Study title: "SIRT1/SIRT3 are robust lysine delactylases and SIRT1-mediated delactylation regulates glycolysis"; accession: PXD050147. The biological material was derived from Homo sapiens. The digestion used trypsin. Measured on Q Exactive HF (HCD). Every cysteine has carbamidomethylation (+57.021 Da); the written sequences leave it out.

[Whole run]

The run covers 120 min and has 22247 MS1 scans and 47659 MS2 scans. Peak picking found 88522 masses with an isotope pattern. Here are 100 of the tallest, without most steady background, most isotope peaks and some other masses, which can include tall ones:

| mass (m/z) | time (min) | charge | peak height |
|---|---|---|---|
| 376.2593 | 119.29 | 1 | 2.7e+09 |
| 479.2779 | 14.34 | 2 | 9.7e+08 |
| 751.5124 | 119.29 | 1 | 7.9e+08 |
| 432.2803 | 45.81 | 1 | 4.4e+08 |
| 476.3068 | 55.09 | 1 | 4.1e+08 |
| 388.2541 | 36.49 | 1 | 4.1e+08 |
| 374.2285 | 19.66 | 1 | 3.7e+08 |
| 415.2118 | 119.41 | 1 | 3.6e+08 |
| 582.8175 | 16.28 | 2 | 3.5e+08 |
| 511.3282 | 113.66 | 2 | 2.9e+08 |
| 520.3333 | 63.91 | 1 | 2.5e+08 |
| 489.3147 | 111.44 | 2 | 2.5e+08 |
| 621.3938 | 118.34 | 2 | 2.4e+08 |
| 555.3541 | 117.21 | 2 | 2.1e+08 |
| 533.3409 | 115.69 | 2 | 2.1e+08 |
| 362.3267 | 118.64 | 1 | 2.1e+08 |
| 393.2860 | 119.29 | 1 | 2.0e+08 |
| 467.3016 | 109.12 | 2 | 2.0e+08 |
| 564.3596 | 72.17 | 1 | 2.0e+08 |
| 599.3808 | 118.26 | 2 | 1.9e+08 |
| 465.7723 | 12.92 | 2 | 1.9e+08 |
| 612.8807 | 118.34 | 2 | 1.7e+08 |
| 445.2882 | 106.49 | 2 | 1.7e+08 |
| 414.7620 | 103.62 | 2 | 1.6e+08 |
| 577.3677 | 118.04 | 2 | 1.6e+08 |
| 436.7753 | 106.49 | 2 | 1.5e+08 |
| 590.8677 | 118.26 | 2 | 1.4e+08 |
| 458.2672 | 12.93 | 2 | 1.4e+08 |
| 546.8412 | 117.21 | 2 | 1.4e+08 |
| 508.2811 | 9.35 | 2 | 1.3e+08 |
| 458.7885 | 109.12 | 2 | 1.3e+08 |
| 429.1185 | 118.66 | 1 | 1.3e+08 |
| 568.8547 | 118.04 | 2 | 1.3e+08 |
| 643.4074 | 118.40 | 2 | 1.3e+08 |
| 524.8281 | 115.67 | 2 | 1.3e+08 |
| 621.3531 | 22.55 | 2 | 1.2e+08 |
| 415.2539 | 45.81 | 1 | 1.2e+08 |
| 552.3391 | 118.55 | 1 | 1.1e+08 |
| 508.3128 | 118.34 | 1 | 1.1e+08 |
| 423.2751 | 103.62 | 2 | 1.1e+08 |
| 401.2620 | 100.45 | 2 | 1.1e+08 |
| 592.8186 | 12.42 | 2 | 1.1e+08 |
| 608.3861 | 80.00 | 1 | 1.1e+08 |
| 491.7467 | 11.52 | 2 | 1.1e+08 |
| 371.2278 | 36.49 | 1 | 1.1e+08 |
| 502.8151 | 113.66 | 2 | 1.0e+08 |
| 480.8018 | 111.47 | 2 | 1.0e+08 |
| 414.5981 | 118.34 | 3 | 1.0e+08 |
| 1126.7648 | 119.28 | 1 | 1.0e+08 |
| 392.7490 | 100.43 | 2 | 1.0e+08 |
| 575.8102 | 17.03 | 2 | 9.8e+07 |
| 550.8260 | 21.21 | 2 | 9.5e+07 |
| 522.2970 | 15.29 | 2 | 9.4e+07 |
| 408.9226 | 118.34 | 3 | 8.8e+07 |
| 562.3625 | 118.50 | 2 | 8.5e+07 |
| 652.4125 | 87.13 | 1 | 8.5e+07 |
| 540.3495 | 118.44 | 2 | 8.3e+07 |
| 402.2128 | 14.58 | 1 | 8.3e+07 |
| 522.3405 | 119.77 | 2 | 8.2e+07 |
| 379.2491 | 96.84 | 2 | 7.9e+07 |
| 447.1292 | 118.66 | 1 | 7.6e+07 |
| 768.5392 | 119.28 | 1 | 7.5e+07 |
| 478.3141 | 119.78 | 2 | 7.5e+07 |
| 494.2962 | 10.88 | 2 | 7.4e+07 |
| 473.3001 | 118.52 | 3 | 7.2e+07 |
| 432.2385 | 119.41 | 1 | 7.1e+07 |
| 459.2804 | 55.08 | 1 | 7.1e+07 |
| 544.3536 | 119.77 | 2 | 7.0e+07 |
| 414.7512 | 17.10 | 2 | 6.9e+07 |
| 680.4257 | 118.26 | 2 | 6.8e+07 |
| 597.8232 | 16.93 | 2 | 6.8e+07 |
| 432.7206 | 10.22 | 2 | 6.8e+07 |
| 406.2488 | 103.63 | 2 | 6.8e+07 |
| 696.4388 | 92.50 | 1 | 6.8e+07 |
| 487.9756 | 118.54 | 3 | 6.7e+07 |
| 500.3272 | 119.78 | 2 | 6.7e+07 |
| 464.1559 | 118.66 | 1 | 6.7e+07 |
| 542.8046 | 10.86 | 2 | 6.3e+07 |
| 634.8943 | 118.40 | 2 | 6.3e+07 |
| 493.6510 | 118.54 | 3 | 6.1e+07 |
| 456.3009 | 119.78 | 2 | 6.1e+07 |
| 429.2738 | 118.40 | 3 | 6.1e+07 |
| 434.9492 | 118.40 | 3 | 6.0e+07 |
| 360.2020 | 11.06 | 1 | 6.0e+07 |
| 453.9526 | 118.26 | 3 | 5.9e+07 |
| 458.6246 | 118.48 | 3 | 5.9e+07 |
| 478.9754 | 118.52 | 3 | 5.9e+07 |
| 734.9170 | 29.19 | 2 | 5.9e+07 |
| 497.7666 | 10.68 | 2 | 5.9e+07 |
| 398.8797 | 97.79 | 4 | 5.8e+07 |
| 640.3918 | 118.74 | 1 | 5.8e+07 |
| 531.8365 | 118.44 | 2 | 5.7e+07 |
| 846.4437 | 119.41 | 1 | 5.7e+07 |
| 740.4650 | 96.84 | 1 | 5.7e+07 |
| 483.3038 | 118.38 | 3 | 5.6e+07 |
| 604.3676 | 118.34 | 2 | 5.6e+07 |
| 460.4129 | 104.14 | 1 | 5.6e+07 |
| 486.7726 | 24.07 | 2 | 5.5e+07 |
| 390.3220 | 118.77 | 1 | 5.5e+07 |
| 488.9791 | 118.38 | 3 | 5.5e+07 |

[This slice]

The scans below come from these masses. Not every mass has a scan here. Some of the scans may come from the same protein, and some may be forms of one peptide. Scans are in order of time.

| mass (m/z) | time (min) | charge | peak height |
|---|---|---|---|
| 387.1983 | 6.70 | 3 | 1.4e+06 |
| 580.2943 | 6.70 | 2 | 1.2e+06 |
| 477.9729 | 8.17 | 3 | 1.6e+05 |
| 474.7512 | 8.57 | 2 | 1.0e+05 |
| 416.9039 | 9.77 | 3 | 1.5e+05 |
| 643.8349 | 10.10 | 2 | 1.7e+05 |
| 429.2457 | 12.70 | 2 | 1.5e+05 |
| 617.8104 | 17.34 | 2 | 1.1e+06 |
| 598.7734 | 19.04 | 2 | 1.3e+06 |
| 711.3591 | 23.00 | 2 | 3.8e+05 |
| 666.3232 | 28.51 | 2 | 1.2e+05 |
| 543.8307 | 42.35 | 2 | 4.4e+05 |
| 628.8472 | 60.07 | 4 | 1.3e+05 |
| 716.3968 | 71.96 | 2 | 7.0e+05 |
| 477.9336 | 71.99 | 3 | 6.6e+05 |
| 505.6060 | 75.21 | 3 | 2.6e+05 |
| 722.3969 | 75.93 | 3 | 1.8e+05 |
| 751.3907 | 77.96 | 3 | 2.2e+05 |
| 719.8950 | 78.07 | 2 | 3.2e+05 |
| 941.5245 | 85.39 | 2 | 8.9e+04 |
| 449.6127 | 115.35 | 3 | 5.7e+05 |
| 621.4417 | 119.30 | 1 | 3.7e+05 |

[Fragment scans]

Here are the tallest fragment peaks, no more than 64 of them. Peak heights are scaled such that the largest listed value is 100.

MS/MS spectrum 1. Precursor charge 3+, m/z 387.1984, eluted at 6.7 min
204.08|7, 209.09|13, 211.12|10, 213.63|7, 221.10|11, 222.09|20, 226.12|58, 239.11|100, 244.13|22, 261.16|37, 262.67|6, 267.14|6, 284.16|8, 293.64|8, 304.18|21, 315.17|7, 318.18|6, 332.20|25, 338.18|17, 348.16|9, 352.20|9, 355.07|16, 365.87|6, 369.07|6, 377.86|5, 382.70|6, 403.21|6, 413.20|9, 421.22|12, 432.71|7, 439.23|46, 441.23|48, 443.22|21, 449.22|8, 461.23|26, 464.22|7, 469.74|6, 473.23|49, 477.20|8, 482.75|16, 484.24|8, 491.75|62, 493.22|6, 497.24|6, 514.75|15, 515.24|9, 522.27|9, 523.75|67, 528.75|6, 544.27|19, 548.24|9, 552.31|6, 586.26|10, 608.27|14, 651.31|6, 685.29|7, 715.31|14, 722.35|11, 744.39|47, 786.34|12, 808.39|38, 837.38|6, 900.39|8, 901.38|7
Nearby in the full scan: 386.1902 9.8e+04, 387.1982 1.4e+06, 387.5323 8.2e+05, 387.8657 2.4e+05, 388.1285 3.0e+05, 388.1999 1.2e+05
Labelled peaks: 244.13 y2-NH3, 261.16 y2, 315.17 y3-NH3, 332.20 y3, 352.20 b3, 365.87 prec-CH4SO+++, 421.22 int(THK[+72.0211]-H2O), 439.23 int(THK[+72.0211]), 441.23 y7-CH4SO++, 443.22 y4-H2O, 461.23 y4, 464.22 y7-H2O++, 473.23 y7++, 477.20 int(K[+72.0211]M[+15.9949]E), 491.75 y8-CH4SO++, 514.75 y8-H2O++, 515.24 y8-NH3++, 523.75 y8++, 544.27 y5-CH4SO, 548.24 int(K[+72.0211]M[+15.9949]EA), 552.31 b4, 586.26 int(THK[+72.0211]M[+15.9949]), 608.27 y5, 744.39 y6-CH4SO, 808.39 y6
Peptide call: LTHK[+72.0211]M[+15.9949]EANK (confidence 90%)
From: Stathmin (STMN1, P16949)

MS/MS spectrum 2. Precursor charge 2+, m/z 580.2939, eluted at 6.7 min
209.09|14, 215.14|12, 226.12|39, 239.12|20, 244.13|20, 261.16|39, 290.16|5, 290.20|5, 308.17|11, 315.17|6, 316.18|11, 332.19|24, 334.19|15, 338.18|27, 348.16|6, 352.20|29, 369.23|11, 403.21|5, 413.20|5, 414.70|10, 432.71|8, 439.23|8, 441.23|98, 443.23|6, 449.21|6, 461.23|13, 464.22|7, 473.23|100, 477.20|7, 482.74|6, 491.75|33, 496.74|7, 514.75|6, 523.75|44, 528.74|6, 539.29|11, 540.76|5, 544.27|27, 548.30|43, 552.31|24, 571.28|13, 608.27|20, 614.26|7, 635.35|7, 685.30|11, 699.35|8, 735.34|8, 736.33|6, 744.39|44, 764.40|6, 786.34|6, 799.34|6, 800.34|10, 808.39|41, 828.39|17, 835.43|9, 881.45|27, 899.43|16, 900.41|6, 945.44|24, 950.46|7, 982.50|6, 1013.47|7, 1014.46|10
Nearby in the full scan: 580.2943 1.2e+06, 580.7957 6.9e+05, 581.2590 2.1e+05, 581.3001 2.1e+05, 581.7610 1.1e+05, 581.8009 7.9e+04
The same neutral mass as scan 1, at another charge and at about the same time. The peaks in common include that scan's b4, y2, y3, y4, y5, y6, y7++ and y8++.
Labelled peaks: 215.14 b2, 239.12 int(TH), 244.13 y2-NH3, 261.16 y2, 315.17 y3-NH3, 332.19 y3, 334.19 b3-H2O, 338.18 int(HK[+72.0211]), 348.16 int(K[+72.0211]M[+15.9949]), 352.20 b3, 414.70 b6++, 439.23 int(THK[+72.0211]), 441.23 y7-CH4SO++, 443.23 y4-H2O, 461.23 y4, 464.22 y7-H2O++, 473.23 y7++, 477.20 int(K[+72.0211]M[+15.9949]E), 491.75 y8-CH4SO++, 514.75 y8-H2O++, 523.75 y8++, 544.27 y5-CH4SO, 552.31 b4, 571.28 prec-H2O++, 608.27 y5, 614.26 int(HK[+72.0211]M[+15.9949]E), 699.35 b5, 744.39 y6-CH4SO, 764.40 b6-CH4SO, 808.39 y6, 828.39 b6, 835.43 b7-CH4SO, 881.45 y7-CH4SO, 899.43 b7, 945.44 y7, 982.50 y8-CH4SO, 1013.47 b8
Peptide call: LTHK[+72.0211]M[+15.9949]EANK (confidence 90%)
From: Stathmin (STMN1, P16949)

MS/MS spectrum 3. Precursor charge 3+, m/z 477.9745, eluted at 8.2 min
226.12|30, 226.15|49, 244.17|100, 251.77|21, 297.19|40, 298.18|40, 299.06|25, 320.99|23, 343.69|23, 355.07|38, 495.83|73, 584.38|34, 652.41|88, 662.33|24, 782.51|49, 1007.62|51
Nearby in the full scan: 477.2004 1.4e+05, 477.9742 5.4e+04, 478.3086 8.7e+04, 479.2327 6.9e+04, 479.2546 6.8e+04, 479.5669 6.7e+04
Labelled peaks: 226.12 int(PQ), 226.15 b2, 244.17 y2, 297.19 b3, 652.41 y11++, 782.51 y6, 1007.62 y8
Peptide call: KPAKPQPKLK[+72.0211]PK (confidence 45%) or KPAKPQPK[+72.0211]LKPK (confidence 40%)
Localization is not certain.
From: YTH domain-containing family protein 3 (YTHDF3, Q7Z739)

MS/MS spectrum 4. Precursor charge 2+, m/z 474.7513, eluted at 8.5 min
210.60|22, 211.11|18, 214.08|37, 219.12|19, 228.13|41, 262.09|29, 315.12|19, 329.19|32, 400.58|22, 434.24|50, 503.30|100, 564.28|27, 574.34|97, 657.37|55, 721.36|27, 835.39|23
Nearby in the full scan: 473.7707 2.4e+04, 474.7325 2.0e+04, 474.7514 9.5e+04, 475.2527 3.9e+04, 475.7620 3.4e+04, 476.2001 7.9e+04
Labelled peaks: 211.11 b2-NH3, 228.13 b2, 262.09 int(NM[+15.9949]), 503.30 y4, 574.34 y5, 657.37 y6-CH4SO, 721.36 y6
Peptide call: INM[+15.9949]AGAK[+72.0211]R (confidence 40%)
From: G2/mitotic-specific cyclin-B1 (CCNB1, P14635), if the peptide is right

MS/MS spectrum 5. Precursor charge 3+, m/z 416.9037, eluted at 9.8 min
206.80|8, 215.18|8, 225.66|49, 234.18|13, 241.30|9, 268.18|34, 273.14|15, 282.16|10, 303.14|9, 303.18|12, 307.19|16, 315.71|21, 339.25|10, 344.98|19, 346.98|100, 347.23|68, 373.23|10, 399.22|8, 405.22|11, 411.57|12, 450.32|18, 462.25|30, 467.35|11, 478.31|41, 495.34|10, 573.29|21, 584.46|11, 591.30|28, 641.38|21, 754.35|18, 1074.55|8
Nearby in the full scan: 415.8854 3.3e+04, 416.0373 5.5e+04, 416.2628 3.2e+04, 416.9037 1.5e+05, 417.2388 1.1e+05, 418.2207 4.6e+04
Labelled peaks: 268.18 b2-NH3, 347.23 y2, 462.25 y3, 467.35 a4, 478.31 b4-NH3, 495.34 b4, 573.29 y4-H2O, 591.30 y4, 641.38 b5-NH3, 754.35 y5
Peptide call: KRPIYEDK[+72.0211]K (confidence 65%) or KRPIYEDKK[+72.0211] (confidence 10%)
Localization is not certain.
From: Eukaryotic translation initiation factor 5B (EIF5B, O60841), if the peptide is right

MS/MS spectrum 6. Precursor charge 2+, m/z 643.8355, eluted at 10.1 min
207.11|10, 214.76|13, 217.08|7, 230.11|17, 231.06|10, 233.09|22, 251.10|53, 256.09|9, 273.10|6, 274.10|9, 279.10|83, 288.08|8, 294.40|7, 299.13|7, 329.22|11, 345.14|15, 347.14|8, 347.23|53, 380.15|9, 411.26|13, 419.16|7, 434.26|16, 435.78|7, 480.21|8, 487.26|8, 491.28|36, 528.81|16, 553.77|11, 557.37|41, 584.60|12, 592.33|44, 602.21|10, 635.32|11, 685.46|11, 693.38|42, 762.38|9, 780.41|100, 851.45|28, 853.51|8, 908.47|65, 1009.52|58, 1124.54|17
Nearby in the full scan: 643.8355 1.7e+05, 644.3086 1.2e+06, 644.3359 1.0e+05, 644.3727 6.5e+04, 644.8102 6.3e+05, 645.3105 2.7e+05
Labelled peaks: 231.06 b2, 288.08 b3, 329.22 y2-H2O, 347.23 y2, 411.26 int(PIK[+72.0211]), 435.78 y7++, 491.28 y8-H2O++, 528.81 y9++, 557.37 y4, 602.21 b6, 635.32 prec-NH3++, 685.46 y5, 853.51 y7-NH3
Peptide call: DDGENAKPIK[+72.0211]K (confidence 85%)
From: Ribonucleases P/MRP protein subunit POP1 (POP1, Q99575)

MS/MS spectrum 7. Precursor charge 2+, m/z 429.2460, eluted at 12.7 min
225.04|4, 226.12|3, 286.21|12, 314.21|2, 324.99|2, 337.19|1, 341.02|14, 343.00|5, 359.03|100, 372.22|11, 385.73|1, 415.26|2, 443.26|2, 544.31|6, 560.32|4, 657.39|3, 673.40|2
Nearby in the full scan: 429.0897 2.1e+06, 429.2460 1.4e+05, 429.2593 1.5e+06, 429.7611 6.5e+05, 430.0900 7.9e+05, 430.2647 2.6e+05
Labelled peaks: 337.19 b4-H2O, 385.73 y6++, 560.32 y4, 673.40 y5
Peptide call: SPLGQK[+72.0211]R (confidence 40%)
From: Mismatch repair endonuclease PMS2 (PMS2, P54278) (or a close relative), if the peptide is right

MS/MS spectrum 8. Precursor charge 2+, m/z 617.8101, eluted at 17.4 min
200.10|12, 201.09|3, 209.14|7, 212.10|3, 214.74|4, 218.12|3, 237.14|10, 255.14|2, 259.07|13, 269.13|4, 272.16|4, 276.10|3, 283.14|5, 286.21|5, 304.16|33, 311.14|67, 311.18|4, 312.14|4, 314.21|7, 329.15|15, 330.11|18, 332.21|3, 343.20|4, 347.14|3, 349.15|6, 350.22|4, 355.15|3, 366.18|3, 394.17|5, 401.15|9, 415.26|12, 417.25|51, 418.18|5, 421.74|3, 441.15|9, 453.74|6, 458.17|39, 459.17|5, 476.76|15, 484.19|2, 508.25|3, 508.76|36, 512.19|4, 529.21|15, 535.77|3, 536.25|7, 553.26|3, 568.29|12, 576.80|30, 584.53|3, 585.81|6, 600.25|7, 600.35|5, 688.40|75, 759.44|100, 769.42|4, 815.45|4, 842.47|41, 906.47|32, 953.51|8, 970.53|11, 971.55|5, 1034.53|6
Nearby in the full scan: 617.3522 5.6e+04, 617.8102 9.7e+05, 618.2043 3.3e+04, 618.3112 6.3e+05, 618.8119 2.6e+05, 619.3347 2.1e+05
Labelled peaks: 200.10 int(AQ), 201.09 b2, 272.16 int(AK[+72.0211]), 276.10 int(QM[+15.9949]), 286.21 int(K[+72.0211]L-CO), 304.16 y2, 311.14 b3-H2O, 314.21 int(K[+72.0211]L), 329.15 b3, 343.20 int(AAK[+72.0211]), 347.14 int(AQM[+15.9949]), 417.25 y3, 418.18 int(AQM[+15.9949]A), 421.74 y7-CH4SO++, 453.74 y7++, 458.17 b4-H2O, 508.76 y8-H2O++, 529.21 b5-H2O, 585.81 prec-CH4SO++, 600.25 b6-H2O, 688.40 y5, 759.44 y6, 842.47 y7-CH4SO, 906.47 y7, 1034.53 y8
Peptide call: EAQM[+15.9949]AAK[+72.0211]LER (confidence 90%)
From: Stathmin (STMN1, P16949)

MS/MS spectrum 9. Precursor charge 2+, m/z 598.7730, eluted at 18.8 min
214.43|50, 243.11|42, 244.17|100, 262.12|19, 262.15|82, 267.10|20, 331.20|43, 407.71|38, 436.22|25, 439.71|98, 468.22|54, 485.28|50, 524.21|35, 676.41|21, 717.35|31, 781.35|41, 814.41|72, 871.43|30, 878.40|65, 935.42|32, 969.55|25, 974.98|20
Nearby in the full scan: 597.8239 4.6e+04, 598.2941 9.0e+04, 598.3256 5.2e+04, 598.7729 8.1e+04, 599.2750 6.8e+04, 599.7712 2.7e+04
Labelled peaks: 262.12 b3, 262.15 y2, 407.71 y7-CH4SO++, 436.22 y8-CH4SO++, 439.71 y7++, 468.22 y8++, 524.21 y4, 717.35 y6-CH4SO, 781.35 y6, 814.41 y7-CH4SO, 871.43 y8-CH4SO, 878.40 y7, 935.42 y8
Peptide call: GGFGPGK[+72.0211]M[+15.9949]DSR (confidence 90%)
From: RNA-binding protein FUS (FUS, P35637)

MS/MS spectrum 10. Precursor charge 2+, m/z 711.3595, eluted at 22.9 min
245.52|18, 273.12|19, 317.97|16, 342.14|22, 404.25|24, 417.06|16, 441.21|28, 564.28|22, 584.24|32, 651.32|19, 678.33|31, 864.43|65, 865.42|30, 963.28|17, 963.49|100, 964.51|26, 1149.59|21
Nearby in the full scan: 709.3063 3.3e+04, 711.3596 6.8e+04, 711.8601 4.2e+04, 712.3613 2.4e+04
Labelled peaks: 273.12 b3, 342.14 b4-H2O, 404.25 y3, 441.21 b5-H2O, 564.28 y4, 678.33 y5, 864.43 y7, 963.49 y8, 1149.59 y10
Peptide call: ANSSVVSVNCK[+72.0211]GK (confidence 90%)
From: Protein O-GlcNAcase (OGA, O60502)

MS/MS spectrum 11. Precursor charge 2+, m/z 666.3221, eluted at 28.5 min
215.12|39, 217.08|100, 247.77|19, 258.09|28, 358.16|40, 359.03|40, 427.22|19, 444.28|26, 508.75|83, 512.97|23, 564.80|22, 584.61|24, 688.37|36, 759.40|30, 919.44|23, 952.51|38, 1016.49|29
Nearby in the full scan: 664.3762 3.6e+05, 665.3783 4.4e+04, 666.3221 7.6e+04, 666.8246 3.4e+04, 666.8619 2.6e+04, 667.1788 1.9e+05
Labelled peaks: 217.08 b2, 258.09 int(PC), 444.28 y3, 508.75 y8++, 688.37 y5, 759.40 y6, 919.44 y7, 1016.49 y8
Peptide call: SEVPCAPM[+15.9949]PK[+72.0211]K (confidence 85%)
From: Ribonucleases P/MRP protein subunit POP1 (POP1, Q99575)

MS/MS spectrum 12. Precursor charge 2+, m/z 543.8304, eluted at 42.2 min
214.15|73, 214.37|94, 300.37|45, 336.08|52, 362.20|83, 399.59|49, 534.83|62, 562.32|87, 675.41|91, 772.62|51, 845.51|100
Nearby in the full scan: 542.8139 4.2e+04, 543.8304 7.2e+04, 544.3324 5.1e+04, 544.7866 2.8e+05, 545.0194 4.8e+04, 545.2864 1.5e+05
Labelled peaks: 214.15 a2, 362.20 y3, 534.83 prec-H2O++, 562.32 y4, 675.41 y5, 845.51 y7
Peptide call: QIGIIK[+72.0211]TNK (confidence 90%)
From: RNA-binding protein FUS (FUS, P35637) (or a close relative)

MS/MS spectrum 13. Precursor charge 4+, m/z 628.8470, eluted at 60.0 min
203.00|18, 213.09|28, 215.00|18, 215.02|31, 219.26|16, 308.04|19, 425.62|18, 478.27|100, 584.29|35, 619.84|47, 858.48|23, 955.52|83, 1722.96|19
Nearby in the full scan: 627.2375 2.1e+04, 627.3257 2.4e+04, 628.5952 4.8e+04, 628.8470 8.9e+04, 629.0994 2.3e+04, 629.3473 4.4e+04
Labelled peaks: 213.09 b2, 478.27 y7++, 619.84 y10++, 955.52 y7
Peptide call: DPLSANHSLKPLPSVPEEKK[+72.0211]PR picked at isotope +1 (confidence 20%) or DPLSANHSLKPLPSVPEEK[+72.0211]KPR picked at isotope +1 (confidence 20%)
Localization is not certain.
From: Serine/threonine-protein kinase PAK 2 (PAK2, Q13177), if the peptide is right

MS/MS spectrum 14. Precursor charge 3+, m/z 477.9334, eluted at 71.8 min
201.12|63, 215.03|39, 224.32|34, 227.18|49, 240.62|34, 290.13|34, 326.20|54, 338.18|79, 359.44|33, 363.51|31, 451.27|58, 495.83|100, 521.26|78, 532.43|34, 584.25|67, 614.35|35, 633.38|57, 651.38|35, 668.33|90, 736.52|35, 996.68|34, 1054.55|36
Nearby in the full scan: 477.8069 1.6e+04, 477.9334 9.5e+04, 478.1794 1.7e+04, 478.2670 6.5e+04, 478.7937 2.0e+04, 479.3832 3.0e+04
Labelled peaks: 201.12 int(IS), 227.18 int(II), 326.20 b5++, 338.18 b2, 451.27 b3, 521.26 y5, 633.38 b5-H2O, 651.38 b5, 668.33 y6
Peptide call: HK[+72.0211]IISIFSGTEK (confidence 40%)
From: Serine/threonine-protein kinase PAK 2 (PAK2, Q13177), if the peptide is right

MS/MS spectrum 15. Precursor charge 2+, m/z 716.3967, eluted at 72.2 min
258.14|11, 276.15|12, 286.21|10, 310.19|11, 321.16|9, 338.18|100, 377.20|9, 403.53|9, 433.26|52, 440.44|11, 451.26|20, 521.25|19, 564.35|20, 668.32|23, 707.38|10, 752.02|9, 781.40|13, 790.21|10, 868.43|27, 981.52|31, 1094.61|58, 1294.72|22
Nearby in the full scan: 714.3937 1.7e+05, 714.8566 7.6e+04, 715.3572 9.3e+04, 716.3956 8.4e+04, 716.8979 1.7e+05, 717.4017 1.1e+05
Labelled peaks: 258.14 y2-H2O, 276.15 y2, 310.19 a2, 321.16 b2-NH3, 338.18 b2, 377.20 y3, 433.26 b3-H2O, 451.26 b3, 521.25 y5, 564.35 b4, 668.32 y6, 707.38 prec-H2O++, 781.40 y7, 868.43 y8, 981.52 y9, 1094.61 y10, 1294.72 y11
Peptide call: HK[+72.0211]IISIFSGTEK (confidence 90%)
From: Serine/threonine-protein kinase PAK 2 (PAK2, Q13177)

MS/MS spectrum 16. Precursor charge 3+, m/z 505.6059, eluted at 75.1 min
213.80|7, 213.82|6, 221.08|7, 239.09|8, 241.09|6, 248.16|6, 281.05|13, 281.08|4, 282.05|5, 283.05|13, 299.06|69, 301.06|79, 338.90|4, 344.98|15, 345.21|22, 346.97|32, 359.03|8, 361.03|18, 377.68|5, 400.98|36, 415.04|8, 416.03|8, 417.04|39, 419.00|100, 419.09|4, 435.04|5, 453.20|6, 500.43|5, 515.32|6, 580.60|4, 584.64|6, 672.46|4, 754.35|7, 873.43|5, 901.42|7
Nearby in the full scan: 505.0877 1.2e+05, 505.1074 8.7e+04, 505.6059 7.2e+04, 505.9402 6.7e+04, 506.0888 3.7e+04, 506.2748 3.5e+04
Labelled peaks: 248.16 y2, 345.21 y3, 377.68 b6++, 453.20 b3, 515.32 y5, 754.35 b6, 873.43 a7, 901.42 b7
Peptide call: K[+72.0211]DHPFGFVAVPTK (confidence 35%)
From: SUMO-conjugating enzyme UBC9 (UBE2I, P63279), if the peptide is right

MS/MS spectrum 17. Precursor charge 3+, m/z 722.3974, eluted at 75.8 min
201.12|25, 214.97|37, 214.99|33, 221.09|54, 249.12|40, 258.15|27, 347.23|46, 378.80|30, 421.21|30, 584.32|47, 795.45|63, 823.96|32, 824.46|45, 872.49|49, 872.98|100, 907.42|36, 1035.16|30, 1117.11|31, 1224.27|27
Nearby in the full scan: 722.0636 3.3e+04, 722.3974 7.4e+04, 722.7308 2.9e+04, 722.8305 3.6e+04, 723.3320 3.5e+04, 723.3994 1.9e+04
Labelled peaks: 221.09 b2, 258.15 int(GLS), 347.23 y2, 421.21 b4, 795.45 y13++, 823.96 y14++, 824.46 y14++ isotope, 872.49 y15++
Peptide call: YGLSPGPVTESTRPVYLK[+72.0211]K picked at isotope +1 (confidence 40%)
From: Inner nuclear membrane protein Man1 (LEMD3, Q9Y2U8), if the peptide is right

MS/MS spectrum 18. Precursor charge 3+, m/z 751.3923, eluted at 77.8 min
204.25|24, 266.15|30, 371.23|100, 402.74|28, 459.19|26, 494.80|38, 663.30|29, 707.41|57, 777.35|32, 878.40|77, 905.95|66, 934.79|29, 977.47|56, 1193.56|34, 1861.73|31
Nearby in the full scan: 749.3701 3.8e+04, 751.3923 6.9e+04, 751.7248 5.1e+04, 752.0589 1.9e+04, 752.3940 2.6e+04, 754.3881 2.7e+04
Labelled peaks: 266.15 int(APP), 371.23 b3, 402.74 b8++, 494.80 b10++, 663.30 y6, 707.41 b7, 777.35 y7, 878.40 y8, 905.95 y18++, 977.47 y9, 1193.56 y11
Peptide call: GLK[+72.0211]APPAPLAASEVTNSNSAER (confidence 35%)
From: Inner nuclear membrane protein Man1 (LEMD3, Q9Y2U8), if the peptide is right

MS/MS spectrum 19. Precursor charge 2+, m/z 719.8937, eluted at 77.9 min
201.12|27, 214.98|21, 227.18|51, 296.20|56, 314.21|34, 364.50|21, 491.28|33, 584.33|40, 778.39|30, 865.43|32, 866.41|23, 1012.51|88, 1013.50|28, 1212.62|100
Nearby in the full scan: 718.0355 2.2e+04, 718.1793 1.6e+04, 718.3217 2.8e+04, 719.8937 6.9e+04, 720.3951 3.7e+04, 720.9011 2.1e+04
Labelled peaks: 201.12 int(IS), 227.18 b2, 296.20 b3-H2O, 314.21 b3, 491.28 y4, 778.39 y7, 865.43 y8, 1012.51 y9, 1212.62 y11
Peptide call: IISIFSGTEK[+72.0211]GSK (confidence 85%)
From: Serine/threonine-protein kinase PAK 2 (PAK2, Q13177)

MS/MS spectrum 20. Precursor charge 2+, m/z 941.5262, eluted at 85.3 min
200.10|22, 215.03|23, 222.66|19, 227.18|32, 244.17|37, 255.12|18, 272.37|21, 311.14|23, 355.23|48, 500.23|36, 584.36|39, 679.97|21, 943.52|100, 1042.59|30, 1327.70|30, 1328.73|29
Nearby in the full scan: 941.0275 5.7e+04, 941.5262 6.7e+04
Labelled peaks: 200.10 int(QA), 227.18 b2, 244.17 y2, 355.23 b3, 500.23 int(PSK[+72.0211]D), 943.52 y8, 1042.59 y9, 1327.70 y12
Peptide call: LLQAQGVEVPSK[+72.0211]DSLPK picked at isotope +1 (confidence 40%)
From: Eukaryotic translation initiation factor 5B (EIF5B, O60841), if the peptide is right

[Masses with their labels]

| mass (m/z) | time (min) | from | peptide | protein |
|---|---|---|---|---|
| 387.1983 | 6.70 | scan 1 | LTHK[+72.0211]M[+15.9949]EANK | STMN1 |
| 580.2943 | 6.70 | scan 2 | LTHK[+72.0211]M[+15.9949]EANK | STMN1 |
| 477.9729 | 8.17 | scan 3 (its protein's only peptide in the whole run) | KPAKPQPKLK[+72.0211]PK (site uncertain) | YTHDF3 (rests on one peptide) |
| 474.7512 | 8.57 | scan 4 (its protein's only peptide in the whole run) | INM[+15.9949]AGAK[+72.0211]R (only a guess) | CCNB1, if the peptide is right (rests on one peptide) |
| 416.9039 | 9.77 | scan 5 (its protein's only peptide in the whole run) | KRPIYEDK[+72.0211]K (uncertain) | EIF5B, if the peptide is right (rests on one peptide) |
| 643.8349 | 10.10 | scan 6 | DDGENAKPIK[+72.0211]K | POP1 |
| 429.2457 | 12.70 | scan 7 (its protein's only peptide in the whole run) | SPLGQK[+72.0211]R (only a guess) | PMS2 (or a close relative), if the peptide is right (rests on one peptide) |
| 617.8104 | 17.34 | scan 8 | EAQM[+15.9949]AAK[+72.0211]LER | STMN1 |
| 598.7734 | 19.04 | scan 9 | GGFGPGK[+72.0211]M[+15.9949]DSR | FUS |
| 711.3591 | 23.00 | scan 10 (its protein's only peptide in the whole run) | ANSSVVSVNCK[+72.0211]GK | OGA (rests on one peptide) |
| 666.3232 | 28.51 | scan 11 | SEVPCAPM[+15.9949]PK[+72.0211]K | POP1 |
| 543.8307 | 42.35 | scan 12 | QIGIIK[+72.0211]TNK | FUS (or a close relative) |
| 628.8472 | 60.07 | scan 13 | DPLSANHSLKPLPSVPEEKK[+72.0211]PR picked at isotope +1 (only a guess) | PAK2, if the peptide is right |
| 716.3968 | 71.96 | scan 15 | HK[+72.0211]IISIFSGTEK | PAK2 |
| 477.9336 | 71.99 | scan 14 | HK[+72.0211]IISIFSGTEK (only a guess) | PAK2, if the peptide is right |
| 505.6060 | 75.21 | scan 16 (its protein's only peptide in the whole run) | K[+72.0211]DHPFGFVAVPTK (only a guess) | UBE2I, if the peptide is right (rests on one peptide) |
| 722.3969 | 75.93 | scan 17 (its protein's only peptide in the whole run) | YGLSPGPVTESTRPVYLK[+72.0211]K picked at isotope +1 (only a guess) | LEMD3, if the peptide is right (rests on one peptide) |
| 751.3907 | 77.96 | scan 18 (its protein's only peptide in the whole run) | GLK[+72.0211]APPAPLAASEVTNSNSAER (only a guess) | LEMD3, if the peptide is right (rests on one peptide) |
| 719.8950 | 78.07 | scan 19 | IISIFSGTEK[+72.0211]GSK | PAK2 |
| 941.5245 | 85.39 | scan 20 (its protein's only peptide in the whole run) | LLQAQGVEVPSK[+72.0211]DSLPK picked at isotope +1 (only a guess) | EIF5B, if the peptide is right (rests on one peptide) |
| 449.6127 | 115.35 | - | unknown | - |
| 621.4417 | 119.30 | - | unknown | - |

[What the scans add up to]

- Scans 1, 2 and 8: 2 peptides of Stathmin (STMN1, P16949). These scans cover residues 101-109 and 113-122 of its 149 residues.
- Scans 6 and 11: 2 peptides of Ribonucleases P/MRP protein subunit POP1 (POP1, Q99575). These scans cover residues 388-398 and 741-751 of its 1024 residues.
- Scans 9 and 12: 2 peptides of RNA-binding protein FUS (FUS, P35637). These scans cover residues 307-315 and 504-514 of its 526 residues. 1 of the peptides could also come from a close relative.
- Scans 15 and 19: 2 peptides of Serine/threonine-protein kinase PAK 2 (PAK2, Q13177). These scans cover residues 51-65 of its 524 residues. Scans 13 and 14 may belong here too.